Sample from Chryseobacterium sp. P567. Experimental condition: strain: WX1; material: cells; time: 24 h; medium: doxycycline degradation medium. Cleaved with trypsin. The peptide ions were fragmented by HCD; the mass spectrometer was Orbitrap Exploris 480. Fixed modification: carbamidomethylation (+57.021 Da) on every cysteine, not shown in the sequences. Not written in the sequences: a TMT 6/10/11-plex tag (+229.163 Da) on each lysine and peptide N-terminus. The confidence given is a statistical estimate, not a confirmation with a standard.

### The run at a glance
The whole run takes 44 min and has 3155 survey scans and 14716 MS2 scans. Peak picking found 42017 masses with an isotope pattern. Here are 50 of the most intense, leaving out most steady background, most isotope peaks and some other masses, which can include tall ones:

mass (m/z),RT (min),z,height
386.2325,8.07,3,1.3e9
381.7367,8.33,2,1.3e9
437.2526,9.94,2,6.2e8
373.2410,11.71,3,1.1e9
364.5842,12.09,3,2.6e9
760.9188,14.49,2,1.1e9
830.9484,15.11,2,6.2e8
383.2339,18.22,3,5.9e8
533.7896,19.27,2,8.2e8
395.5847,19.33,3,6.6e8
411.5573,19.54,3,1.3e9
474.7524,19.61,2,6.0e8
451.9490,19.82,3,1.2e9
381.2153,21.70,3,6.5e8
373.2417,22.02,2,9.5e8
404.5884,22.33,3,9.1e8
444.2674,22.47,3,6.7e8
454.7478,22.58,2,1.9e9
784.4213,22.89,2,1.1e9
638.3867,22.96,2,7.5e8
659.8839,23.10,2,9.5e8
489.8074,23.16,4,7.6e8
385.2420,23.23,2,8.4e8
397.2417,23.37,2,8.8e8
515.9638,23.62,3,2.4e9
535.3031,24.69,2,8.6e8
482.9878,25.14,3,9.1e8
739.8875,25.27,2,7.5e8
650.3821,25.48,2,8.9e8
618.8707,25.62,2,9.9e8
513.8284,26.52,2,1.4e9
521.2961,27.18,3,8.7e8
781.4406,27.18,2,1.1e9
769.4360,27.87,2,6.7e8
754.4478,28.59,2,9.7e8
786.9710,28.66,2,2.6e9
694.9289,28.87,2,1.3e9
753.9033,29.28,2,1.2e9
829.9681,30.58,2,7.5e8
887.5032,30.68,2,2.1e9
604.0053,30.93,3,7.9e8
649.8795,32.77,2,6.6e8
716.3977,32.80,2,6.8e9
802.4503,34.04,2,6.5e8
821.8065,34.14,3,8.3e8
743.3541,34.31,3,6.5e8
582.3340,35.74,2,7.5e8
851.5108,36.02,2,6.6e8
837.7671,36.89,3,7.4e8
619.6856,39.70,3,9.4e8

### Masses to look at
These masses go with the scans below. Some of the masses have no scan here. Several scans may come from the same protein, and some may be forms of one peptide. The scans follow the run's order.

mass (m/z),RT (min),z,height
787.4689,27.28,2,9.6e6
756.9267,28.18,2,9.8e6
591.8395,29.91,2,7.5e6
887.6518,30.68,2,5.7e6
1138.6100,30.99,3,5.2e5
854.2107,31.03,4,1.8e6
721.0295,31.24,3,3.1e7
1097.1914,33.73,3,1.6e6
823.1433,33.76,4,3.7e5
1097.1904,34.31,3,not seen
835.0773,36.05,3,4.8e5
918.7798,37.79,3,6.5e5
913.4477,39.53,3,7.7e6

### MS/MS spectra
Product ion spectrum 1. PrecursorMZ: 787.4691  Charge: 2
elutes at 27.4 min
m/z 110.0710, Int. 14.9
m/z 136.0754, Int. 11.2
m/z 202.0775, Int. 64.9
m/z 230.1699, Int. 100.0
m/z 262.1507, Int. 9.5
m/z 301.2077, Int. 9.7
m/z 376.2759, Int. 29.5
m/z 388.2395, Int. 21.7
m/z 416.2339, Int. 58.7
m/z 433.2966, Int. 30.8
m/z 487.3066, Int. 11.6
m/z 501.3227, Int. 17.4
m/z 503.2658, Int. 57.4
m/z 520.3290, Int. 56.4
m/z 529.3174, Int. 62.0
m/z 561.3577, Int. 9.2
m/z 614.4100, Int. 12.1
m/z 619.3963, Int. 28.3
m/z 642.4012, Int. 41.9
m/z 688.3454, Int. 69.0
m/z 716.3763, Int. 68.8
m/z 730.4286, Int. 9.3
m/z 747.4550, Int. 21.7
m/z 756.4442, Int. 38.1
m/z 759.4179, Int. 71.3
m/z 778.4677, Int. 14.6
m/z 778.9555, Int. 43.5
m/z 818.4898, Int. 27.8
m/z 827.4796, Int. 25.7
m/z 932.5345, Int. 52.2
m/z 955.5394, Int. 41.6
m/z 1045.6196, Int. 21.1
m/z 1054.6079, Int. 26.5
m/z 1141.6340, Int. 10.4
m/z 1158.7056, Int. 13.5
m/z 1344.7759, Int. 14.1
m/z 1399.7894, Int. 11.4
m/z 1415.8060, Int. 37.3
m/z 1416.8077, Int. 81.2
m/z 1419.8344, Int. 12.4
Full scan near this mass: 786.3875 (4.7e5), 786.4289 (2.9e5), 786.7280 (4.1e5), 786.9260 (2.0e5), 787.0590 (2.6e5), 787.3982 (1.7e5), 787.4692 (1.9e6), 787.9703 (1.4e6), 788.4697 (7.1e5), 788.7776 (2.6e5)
ID: GELINAQVSGK [high]
Source protein: Decaprenyl-phosphate phosphoribosyltransferase (EG352_20965, A0A1Z3VX99, Chryseobacterium indologenes)
Identified fragments:
230.1699,whole tag
376.2759,y1
388.2395,a2
416.2339,b2
433.2966,y2
501.3227,a3
520.3290,y3
529.3174,b3
614.4100,a4
619.3963,y4
642.4012,b4
730.4286,y5-NH3
747.4550,y5
756.4442,b5
778.4677,precursor-H2O++
778.9555,precursor-NH3++
818.4898,y6
827.4796,b6
932.5345,y7
955.5394,b7
1045.6196,y8
1054.6079,b8
1141.6340,b9
1158.7056,y9

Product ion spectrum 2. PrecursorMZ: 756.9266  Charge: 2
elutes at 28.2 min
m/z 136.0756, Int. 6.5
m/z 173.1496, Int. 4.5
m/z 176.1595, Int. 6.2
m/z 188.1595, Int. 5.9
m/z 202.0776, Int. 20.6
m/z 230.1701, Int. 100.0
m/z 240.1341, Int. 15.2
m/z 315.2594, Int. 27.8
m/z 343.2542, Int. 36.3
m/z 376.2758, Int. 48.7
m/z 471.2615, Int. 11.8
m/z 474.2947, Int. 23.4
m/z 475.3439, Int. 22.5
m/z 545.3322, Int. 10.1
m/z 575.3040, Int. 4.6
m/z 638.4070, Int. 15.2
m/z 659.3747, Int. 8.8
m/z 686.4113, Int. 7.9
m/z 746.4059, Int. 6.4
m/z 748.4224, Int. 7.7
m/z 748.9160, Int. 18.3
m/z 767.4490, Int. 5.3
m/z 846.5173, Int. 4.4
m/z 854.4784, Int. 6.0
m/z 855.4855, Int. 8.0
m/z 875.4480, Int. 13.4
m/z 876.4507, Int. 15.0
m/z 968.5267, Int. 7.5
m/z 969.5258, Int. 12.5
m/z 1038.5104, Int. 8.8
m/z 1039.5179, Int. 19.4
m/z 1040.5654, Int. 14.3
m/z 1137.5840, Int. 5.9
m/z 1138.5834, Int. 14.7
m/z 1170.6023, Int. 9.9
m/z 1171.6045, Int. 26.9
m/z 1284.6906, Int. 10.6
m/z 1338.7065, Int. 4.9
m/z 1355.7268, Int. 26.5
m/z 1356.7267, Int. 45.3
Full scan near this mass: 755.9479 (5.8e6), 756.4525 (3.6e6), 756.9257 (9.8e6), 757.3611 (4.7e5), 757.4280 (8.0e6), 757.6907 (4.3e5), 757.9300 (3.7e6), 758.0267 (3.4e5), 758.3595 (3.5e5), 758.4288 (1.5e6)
ID: IMANSEYVK [high]
Source protein: YfhO family protein (EG352_09300, A0AAD0YVS5, Chryseobacterium indologenes)
Identified fragments:
136.0756,immonium Y
230.1701,whole tag
315.2594,a1
343.2542,b1
376.2758,y1
474.2947,b2
475.3439,y2
545.3322,b3
638.4070,y3
659.3747,b4
746.4059,b5
748.4224,precursor-NH3++
767.4490,y4
854.4784,y5
875.4480,b6
876.4507,b6 iso1
968.5267,y6
1038.5104,b7
1137.5840,b8
1170.6023,y8

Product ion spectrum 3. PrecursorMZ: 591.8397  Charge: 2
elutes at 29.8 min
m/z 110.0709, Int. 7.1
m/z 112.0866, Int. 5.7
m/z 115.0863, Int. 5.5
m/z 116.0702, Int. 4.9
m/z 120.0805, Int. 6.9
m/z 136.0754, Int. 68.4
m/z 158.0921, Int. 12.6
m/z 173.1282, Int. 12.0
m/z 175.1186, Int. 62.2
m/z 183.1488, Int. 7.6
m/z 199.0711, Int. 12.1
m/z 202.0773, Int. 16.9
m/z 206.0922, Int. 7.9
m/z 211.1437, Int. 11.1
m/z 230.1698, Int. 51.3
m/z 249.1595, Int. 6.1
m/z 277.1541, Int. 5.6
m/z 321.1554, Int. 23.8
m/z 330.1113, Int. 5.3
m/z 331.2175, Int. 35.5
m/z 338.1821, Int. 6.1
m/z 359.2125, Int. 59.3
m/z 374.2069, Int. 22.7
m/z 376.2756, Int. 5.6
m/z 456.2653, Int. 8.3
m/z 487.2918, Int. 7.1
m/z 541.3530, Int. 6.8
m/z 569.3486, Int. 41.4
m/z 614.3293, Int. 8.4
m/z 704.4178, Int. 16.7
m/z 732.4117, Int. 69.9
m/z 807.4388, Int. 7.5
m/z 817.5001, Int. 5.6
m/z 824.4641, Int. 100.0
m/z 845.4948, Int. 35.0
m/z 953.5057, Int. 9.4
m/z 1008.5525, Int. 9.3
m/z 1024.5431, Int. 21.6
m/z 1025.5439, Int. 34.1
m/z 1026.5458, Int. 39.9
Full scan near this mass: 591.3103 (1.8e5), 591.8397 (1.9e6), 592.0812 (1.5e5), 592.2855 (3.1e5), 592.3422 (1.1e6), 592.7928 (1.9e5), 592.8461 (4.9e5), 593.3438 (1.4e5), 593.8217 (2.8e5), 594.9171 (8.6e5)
ID: EPLYLYR [high]
Source protein: Glycosyltransferase family 2 protein (EG352_11475, A0AAD1DV01, Chryseobacterium indologenes)
Identified fragments:
112.0866,immonium R-NH3
136.0754,immonium Y
158.0921,y1-NH3
175.1186,y1
183.1488,internal PL-CO
211.1437,internal PL
230.1698,whole tag
249.1595,internal LY-CO
277.1541,internal LY
321.1554,y2-NH3
331.2175,a1
338.1821,y2
359.2125,b1
374.2069,internal PLY
456.2653,b2
487.2918,internal PLYL
541.3530,a3
569.3486,b3
614.3293,y4
704.4178,a4
732.4117,b4
807.4388,y6-NH3
817.5001,a5
824.4641,y6
845.4948,b5
1008.5525,b6

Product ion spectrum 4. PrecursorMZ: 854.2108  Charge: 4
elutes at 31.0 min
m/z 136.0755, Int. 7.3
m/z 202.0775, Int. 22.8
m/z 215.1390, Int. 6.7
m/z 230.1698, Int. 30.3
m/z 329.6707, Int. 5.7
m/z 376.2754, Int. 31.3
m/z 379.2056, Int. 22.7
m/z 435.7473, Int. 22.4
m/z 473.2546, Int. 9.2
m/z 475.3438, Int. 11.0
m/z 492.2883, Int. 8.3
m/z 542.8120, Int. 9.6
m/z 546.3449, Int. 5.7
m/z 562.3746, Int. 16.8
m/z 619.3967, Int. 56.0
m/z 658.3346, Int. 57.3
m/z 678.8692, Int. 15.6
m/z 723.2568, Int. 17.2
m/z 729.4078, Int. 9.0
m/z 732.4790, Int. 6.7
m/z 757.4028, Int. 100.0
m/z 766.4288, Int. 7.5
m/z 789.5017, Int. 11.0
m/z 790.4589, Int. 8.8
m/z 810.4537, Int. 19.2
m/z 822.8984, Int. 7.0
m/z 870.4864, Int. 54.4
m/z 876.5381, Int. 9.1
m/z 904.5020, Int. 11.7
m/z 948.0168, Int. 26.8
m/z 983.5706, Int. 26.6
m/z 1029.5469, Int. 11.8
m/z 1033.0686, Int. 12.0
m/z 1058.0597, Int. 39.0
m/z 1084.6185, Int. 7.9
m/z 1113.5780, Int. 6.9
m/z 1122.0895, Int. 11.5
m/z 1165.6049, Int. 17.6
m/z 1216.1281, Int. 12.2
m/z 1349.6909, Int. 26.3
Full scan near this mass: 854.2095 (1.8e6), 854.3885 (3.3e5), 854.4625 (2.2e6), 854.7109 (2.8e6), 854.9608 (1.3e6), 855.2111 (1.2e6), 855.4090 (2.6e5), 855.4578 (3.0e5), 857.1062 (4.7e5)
ID: AGN[Deamidated]GQVILTSQGYSTKPSCESGIGSVK [fairly high]
Source protein: DUF1508 domain-containing protein (EU348_21925, A0A411DTM2, Chryseobacterium indologenes)
Identified fragments:
136.0755,immonium Y
215.1390,internal LT
230.1698,whole tag
376.2754,y1
473.2546,b3
475.3438,y2
546.3449,internal STK
562.3746,y3
619.3967,y4
658.3346,b5
729.4078,a6
732.4790,y5
757.4028,b6
789.5017,y6
870.4864,b7
876.5381,y7
904.5020,y13++
948.0168,y14++
983.5706,b8
1029.5469,y15++
1033.0686,b16++
1058.0597,y16++
1084.6185,b9
1113.5780,y17-NH3++
1122.0895,y17++
1165.6049,y9
1216.1281,y19++
1349.6909,y11

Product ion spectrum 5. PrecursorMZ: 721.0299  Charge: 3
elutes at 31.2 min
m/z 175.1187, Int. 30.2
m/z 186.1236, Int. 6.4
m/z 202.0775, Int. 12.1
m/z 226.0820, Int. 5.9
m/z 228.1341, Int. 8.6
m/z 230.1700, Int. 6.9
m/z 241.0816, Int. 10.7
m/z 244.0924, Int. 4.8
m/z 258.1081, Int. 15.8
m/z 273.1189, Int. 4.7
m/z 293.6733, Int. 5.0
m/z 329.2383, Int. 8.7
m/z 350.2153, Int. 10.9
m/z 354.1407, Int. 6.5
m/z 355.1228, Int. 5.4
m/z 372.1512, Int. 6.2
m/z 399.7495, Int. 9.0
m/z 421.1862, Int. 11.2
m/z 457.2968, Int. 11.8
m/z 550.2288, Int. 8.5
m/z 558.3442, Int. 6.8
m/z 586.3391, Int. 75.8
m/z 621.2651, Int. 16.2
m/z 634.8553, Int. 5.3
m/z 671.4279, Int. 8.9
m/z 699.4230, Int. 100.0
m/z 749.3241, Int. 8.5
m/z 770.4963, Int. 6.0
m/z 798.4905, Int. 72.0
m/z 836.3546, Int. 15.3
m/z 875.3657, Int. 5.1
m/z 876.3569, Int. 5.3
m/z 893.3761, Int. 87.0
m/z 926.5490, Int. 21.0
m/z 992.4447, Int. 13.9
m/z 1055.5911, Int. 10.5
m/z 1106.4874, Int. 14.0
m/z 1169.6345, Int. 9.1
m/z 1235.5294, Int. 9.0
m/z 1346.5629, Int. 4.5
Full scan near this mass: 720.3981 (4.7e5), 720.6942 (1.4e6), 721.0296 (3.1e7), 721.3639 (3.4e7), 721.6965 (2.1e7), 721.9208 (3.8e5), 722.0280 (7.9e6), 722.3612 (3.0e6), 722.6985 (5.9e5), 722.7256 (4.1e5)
ID: VQELVQENVGSQAEMDR [high]
Source protein: YfhO family protein (EG352_09300, A0AAD0YVS5, Chryseobacterium indologenes)
Identified fragments:
175.1187,y1
226.0820,internal EN-H2O
228.1341,internal VQ
230.1700,whole tag
244.0924,internal EN
258.1081,internal QE
273.1189,y2-NH3
329.2383,b1
354.1407,internal QEN-H2O
372.1512,internal QEN
421.1862,y3
457.2968,b2
550.2288,y4
558.3442,a3
586.3391,b3
621.2651,y5
671.4279,a4
699.4230,b4
749.3241,y6
770.4963,a5
798.4905,b5
836.3546,y7
875.3657,y8-H2O
876.3569,y8-NH3
893.3761,y8
926.5490,b6
992.4447,y9
1055.5911,b7
1106.4874,y10
1169.6345,b8
1235.5294,y11
1346.5629,y12-NH3

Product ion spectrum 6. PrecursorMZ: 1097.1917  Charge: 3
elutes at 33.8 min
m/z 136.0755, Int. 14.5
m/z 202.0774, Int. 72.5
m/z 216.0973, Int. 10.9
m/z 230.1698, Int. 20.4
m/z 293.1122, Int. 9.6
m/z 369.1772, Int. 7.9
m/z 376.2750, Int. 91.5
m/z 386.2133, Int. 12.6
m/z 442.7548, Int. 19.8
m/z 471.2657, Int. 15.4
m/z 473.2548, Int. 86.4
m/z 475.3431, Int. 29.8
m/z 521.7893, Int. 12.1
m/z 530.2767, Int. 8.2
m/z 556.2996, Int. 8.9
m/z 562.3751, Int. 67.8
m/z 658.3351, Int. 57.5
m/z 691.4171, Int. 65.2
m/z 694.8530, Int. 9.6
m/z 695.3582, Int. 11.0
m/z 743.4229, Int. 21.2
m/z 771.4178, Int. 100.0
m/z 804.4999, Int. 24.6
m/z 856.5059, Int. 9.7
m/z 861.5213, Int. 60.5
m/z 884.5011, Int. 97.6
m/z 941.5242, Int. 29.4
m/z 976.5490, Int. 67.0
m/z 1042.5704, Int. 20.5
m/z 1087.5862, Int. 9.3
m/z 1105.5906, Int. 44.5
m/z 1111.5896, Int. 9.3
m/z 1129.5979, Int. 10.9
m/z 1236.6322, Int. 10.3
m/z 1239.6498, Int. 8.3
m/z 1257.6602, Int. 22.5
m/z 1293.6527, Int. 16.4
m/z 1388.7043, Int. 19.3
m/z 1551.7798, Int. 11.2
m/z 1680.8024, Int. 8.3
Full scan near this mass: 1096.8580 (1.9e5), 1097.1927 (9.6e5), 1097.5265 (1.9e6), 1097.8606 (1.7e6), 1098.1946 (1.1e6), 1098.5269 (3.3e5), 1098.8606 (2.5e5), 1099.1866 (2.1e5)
ID: AGN[Deamidated]GQIIGTSQMYESDNGMEN[Deamidated]GIESVK [fairly high]
Source protein: DUF1508 domain-containing protein (EU348_21925, A0A411DTM2, Chryseobacterium indologenes)
Identified fragments:
136.0755,immonium Y
216.0973,internal SQ
230.1698,whole tag
293.1122,internal YE
376.2750,y1
473.2548,b3
475.3431,y2
530.2767,b4
562.3751,y3
658.3351,b5
691.4171,y4
743.4229,a6
771.4178,b6
804.4999,y5
856.5059,a7
861.5213,y6
884.5011,b7
941.5242,b8
976.5490,y7
1042.5704,b9
1087.5862,y8-H2O
1105.5906,y8
1111.5896,b10-H2O
1129.5979,b10
1236.6322,y9
1239.6498,b11-H2O
1257.6602,b11
1293.6527,y10
1388.7043,b12
1680.8024,b14

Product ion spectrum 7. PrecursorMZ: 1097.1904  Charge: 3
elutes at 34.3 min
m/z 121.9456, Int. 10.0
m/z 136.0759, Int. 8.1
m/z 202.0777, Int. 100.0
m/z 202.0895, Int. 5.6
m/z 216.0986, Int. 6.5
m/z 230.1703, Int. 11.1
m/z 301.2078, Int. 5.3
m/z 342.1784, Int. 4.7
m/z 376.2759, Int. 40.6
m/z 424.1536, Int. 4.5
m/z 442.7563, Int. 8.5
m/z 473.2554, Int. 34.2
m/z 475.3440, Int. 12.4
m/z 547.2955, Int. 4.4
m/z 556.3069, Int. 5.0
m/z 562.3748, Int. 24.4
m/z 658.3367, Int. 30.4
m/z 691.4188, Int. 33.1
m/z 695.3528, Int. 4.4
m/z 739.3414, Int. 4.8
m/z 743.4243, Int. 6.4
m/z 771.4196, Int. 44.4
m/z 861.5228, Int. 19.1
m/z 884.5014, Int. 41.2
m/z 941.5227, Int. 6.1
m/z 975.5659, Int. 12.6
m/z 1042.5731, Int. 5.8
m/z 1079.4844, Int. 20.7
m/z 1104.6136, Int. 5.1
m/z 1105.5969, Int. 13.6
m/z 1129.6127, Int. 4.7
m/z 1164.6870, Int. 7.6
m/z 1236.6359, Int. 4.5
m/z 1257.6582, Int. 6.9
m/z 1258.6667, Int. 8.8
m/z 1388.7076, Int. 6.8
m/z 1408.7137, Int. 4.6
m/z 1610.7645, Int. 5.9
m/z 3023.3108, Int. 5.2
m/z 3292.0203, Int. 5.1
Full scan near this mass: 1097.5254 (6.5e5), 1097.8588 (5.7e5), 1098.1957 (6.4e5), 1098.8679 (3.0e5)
The same precursor as scan 6. A modification may sit on another residue here, which would move the fragments between the two sites. The peaks in common include scan 6's b10, b11, b12, y1, y2, y3, y4 and y6.
ID: AGN[Deamidated]GQIIGTSQMYESDN[Deamidated]GMENGIESVK [medium]; or AGN[Deamidated]GQIIGTSQMYESDNGMEN[Deamidated]GIESVK [very low]
Source protein: DUF1508 domain-containing protein (EU348_21925, A0A411DTM2, Chryseobacterium indologenes)
Identified fragments, taking the likeliest candidate:
136.0759,immonium Y
216.0986,internal SQ
230.1703,whole tag
301.2078,b1
376.2759,y1
424.1536,internal MYE
473.2554,b3
475.3440,y2
562.3748,y3
658.3367,b5
691.4188,y4
695.3528,y11-H2O++
743.4243,a6
771.4196,b6
861.5228,y6
884.5014,b7
941.5227,b8
975.5659,y7
1042.5731,b9
1104.6136,y8
1129.6127,b10
1257.6582,b11
1258.6667,b11 iso1
1388.7076,b12

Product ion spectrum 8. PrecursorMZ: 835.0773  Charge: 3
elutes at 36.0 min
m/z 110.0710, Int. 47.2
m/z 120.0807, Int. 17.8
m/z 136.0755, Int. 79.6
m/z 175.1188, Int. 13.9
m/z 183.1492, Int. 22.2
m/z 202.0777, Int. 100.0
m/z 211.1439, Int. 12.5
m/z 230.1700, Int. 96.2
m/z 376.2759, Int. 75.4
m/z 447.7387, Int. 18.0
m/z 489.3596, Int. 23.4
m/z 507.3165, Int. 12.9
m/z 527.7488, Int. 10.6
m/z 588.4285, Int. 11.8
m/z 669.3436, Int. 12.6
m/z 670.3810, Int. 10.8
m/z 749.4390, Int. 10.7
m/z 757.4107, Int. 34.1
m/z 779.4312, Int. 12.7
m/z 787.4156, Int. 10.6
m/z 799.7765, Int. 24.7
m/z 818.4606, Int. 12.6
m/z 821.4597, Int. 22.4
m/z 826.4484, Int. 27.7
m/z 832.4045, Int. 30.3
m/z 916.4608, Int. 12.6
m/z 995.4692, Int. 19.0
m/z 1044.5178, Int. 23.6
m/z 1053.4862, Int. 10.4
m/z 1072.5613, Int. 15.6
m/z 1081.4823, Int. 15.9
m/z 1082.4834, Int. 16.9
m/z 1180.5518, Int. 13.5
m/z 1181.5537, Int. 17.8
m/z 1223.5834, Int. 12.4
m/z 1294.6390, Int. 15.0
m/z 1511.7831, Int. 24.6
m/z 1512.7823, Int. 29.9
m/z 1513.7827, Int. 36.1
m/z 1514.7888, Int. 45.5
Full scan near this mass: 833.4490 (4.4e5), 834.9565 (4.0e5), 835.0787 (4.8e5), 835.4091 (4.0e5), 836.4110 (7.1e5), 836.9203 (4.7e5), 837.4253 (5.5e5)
ID: EYFYYLDSTPTHSYMK [high]
Source protein: Glucosidase (EU348_14800, A0A411DPU0, Chryseobacterium indologenes)
Identified fragments:
110.0710,immonium H
120.0807,immonium F
136.0755,immonium Y
230.1700,whole tag
376.2759,y1
447.7387,y5++
507.3165,y2
669.3436,b3
670.3810,y3
757.4107,y4
832.4045,b4
995.4692,b5
1223.5834,b7

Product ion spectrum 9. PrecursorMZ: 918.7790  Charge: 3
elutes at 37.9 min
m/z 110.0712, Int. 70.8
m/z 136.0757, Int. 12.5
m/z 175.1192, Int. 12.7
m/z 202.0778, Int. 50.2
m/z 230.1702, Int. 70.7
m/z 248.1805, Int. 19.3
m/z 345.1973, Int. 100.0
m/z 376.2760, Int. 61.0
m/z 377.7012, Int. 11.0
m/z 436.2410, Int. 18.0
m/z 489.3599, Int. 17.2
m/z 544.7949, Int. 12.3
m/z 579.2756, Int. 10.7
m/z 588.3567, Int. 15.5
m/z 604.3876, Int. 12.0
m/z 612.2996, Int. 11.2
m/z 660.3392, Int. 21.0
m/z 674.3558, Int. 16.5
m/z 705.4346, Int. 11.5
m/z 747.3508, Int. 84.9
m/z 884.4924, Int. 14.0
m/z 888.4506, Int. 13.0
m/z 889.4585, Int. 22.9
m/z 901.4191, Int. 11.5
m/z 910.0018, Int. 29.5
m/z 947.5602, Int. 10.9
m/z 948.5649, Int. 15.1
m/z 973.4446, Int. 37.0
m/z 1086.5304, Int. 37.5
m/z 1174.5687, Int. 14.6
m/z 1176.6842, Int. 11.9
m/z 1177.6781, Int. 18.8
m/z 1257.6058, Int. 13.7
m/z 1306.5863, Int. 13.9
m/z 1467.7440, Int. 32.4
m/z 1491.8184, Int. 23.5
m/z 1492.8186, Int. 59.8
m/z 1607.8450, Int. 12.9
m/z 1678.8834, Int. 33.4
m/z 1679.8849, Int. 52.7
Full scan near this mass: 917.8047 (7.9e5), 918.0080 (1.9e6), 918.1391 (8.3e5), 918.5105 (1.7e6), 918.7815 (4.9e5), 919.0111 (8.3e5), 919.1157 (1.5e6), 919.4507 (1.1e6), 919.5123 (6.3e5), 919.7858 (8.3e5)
ID: ESWDPELHPLM[Oxidation]NAEEIAETAAR [fairly high]
Source protein: 7-carboxy-7-deazaguanine synthase (queE, A0A411DP23, Chryseobacterium indologenes)
Identified fragments:
110.0712,immonium H
175.1192,y1
230.1702,whole tag
579.2756,y11-NH3++
612.2996,b8++
747.3508,b4
973.4446,b6
1086.5304,b7
1174.5687,y11
1257.6058,y12-CH4SO
1467.7440,y14-CH4SO

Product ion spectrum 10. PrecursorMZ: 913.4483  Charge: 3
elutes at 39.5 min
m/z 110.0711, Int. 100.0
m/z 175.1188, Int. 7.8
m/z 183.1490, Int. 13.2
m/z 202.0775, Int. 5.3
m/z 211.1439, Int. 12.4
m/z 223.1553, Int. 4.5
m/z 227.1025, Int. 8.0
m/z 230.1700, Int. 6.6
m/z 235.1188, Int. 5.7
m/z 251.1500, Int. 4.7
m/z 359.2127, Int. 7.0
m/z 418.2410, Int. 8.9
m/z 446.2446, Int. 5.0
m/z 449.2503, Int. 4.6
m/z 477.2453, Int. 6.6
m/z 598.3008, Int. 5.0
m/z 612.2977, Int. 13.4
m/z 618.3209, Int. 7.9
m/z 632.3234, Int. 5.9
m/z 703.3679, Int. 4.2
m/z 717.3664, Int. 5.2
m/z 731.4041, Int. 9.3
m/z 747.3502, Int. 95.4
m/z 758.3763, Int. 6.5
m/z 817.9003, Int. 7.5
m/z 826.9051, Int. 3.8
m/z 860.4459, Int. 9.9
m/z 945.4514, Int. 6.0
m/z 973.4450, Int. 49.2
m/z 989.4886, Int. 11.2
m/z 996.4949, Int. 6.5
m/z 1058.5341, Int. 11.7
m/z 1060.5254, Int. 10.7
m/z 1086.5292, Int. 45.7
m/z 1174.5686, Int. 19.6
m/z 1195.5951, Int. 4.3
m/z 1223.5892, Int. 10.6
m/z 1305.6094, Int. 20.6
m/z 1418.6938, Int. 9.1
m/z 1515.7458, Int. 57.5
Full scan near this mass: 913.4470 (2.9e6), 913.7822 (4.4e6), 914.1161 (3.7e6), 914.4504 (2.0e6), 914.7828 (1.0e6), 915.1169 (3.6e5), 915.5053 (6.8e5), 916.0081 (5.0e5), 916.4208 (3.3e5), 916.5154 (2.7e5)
Relative to scan 9, this peptide measures about 15.99 Da lighter. Recurring here: scan 9's b4, b6, b7, b8++, y1 and y11.
ID: ESWDPELHPLMNAEEIAETAAR [high]
Source protein: 7-carboxy-7-deazaguanine synthase (queE, A0A411DP23, Chryseobacterium indologenes)
Identified fragments:
110.0711,immonium H
175.1188,y1
183.1490,internal PL-CO
211.1439,internal PL
223.1553,internal LH-CO
227.1025,internal PE
230.1700,whole tag
235.1188,internal HP
251.1500,internal LH
359.2127,b1
418.2410,y4
446.2446,b2
477.2453,internal PELH
612.2977,b8++
618.3209,y6
632.3234,b3
717.3664,b10++
731.4041,y7
747.3502,b4
758.3763,y14++
817.9003,y15-H2O++
826.9051,y15++
860.4459,y8
945.4514,a6
973.4450,b6
989.4886,y9
996.4949,y18++
1058.5341,a7
1060.5254,y10
1086.5292,b7
1174.5686,y11
1195.5951,a8
1223.5892,b8
1305.6094,y12
1418.6938,y13
1515.7458,y14

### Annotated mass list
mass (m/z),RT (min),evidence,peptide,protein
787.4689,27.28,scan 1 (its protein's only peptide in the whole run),GELINAQVSGK,Decaprenyl-phosphate phosphoribosyltransferase (A0A1Z3VX99) (rests on one peptide)
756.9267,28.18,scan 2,IMANSEYVK,YfhO family protein (A0AAD0YVS5)
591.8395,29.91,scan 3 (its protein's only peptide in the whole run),EPLYLYR,Glycosyltransferase family 2 protein (A0AAD1DV01) (rests on one peptide)
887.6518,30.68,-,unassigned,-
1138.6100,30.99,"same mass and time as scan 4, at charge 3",AGN[Deamidated]GQVILTSQGYSTKPSCESGIGSVK,DUF1508 domain-containing protein (A0A411DTM2)
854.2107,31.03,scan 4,AGN[Deamidated]GQVILTSQGYSTKPSCESGIGSVK,DUF1508 domain-containing protein (A0A411DTM2)
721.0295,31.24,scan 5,VQELVQENVGSQAEMDR,YfhO family protein (A0AAD0YVS5)
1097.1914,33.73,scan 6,AGN[Deamidated]GQIIGTSQMYESDNGMEN[Deamidated]GIESVK,DUF1508 domain-containing protein (A0A411DTM2)
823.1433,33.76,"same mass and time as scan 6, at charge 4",AGN[Deamidated]GQIIGTSQMYESDNGMEN[Deamidated]GIESVK,DUF1508 domain-containing protein (A0A411DTM2)
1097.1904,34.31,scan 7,AGN[Deamidated]GQIIGTSQMYESDN[Deamidated]GMENGIESVK (site uncertain),DUF1508 domain-containing protein (A0A411DTM2)
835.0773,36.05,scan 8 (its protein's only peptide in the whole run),EYFYYLDSTPTHSYMK,Glucosidase (A0A411DPU0) (rests on one peptide)
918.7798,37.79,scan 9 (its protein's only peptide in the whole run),ESWDPELHPLM[Oxidation]NAEEIAETAAR,queE (rests on one peptide)
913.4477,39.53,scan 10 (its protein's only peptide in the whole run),ESWDPELHPLMNAEEIAETAAR,queE (rests on one peptide)

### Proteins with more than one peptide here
- Scans 2 and 5: 2 peptides of YfhO family protein (EG352_09300, A0AAD0YVS5, Chryseobacterium indologenes). These scans cover residues 242-250 and 311-327 of its 846 residues.
- Scans 4, 6 and 7: 2 peptides of DUF1508 domain-containing protein (EU348_21925, A0A411DTM2, Chryseobacterium indologenes). These scans cover residues 20-46 and 71-97 of its 111 residues.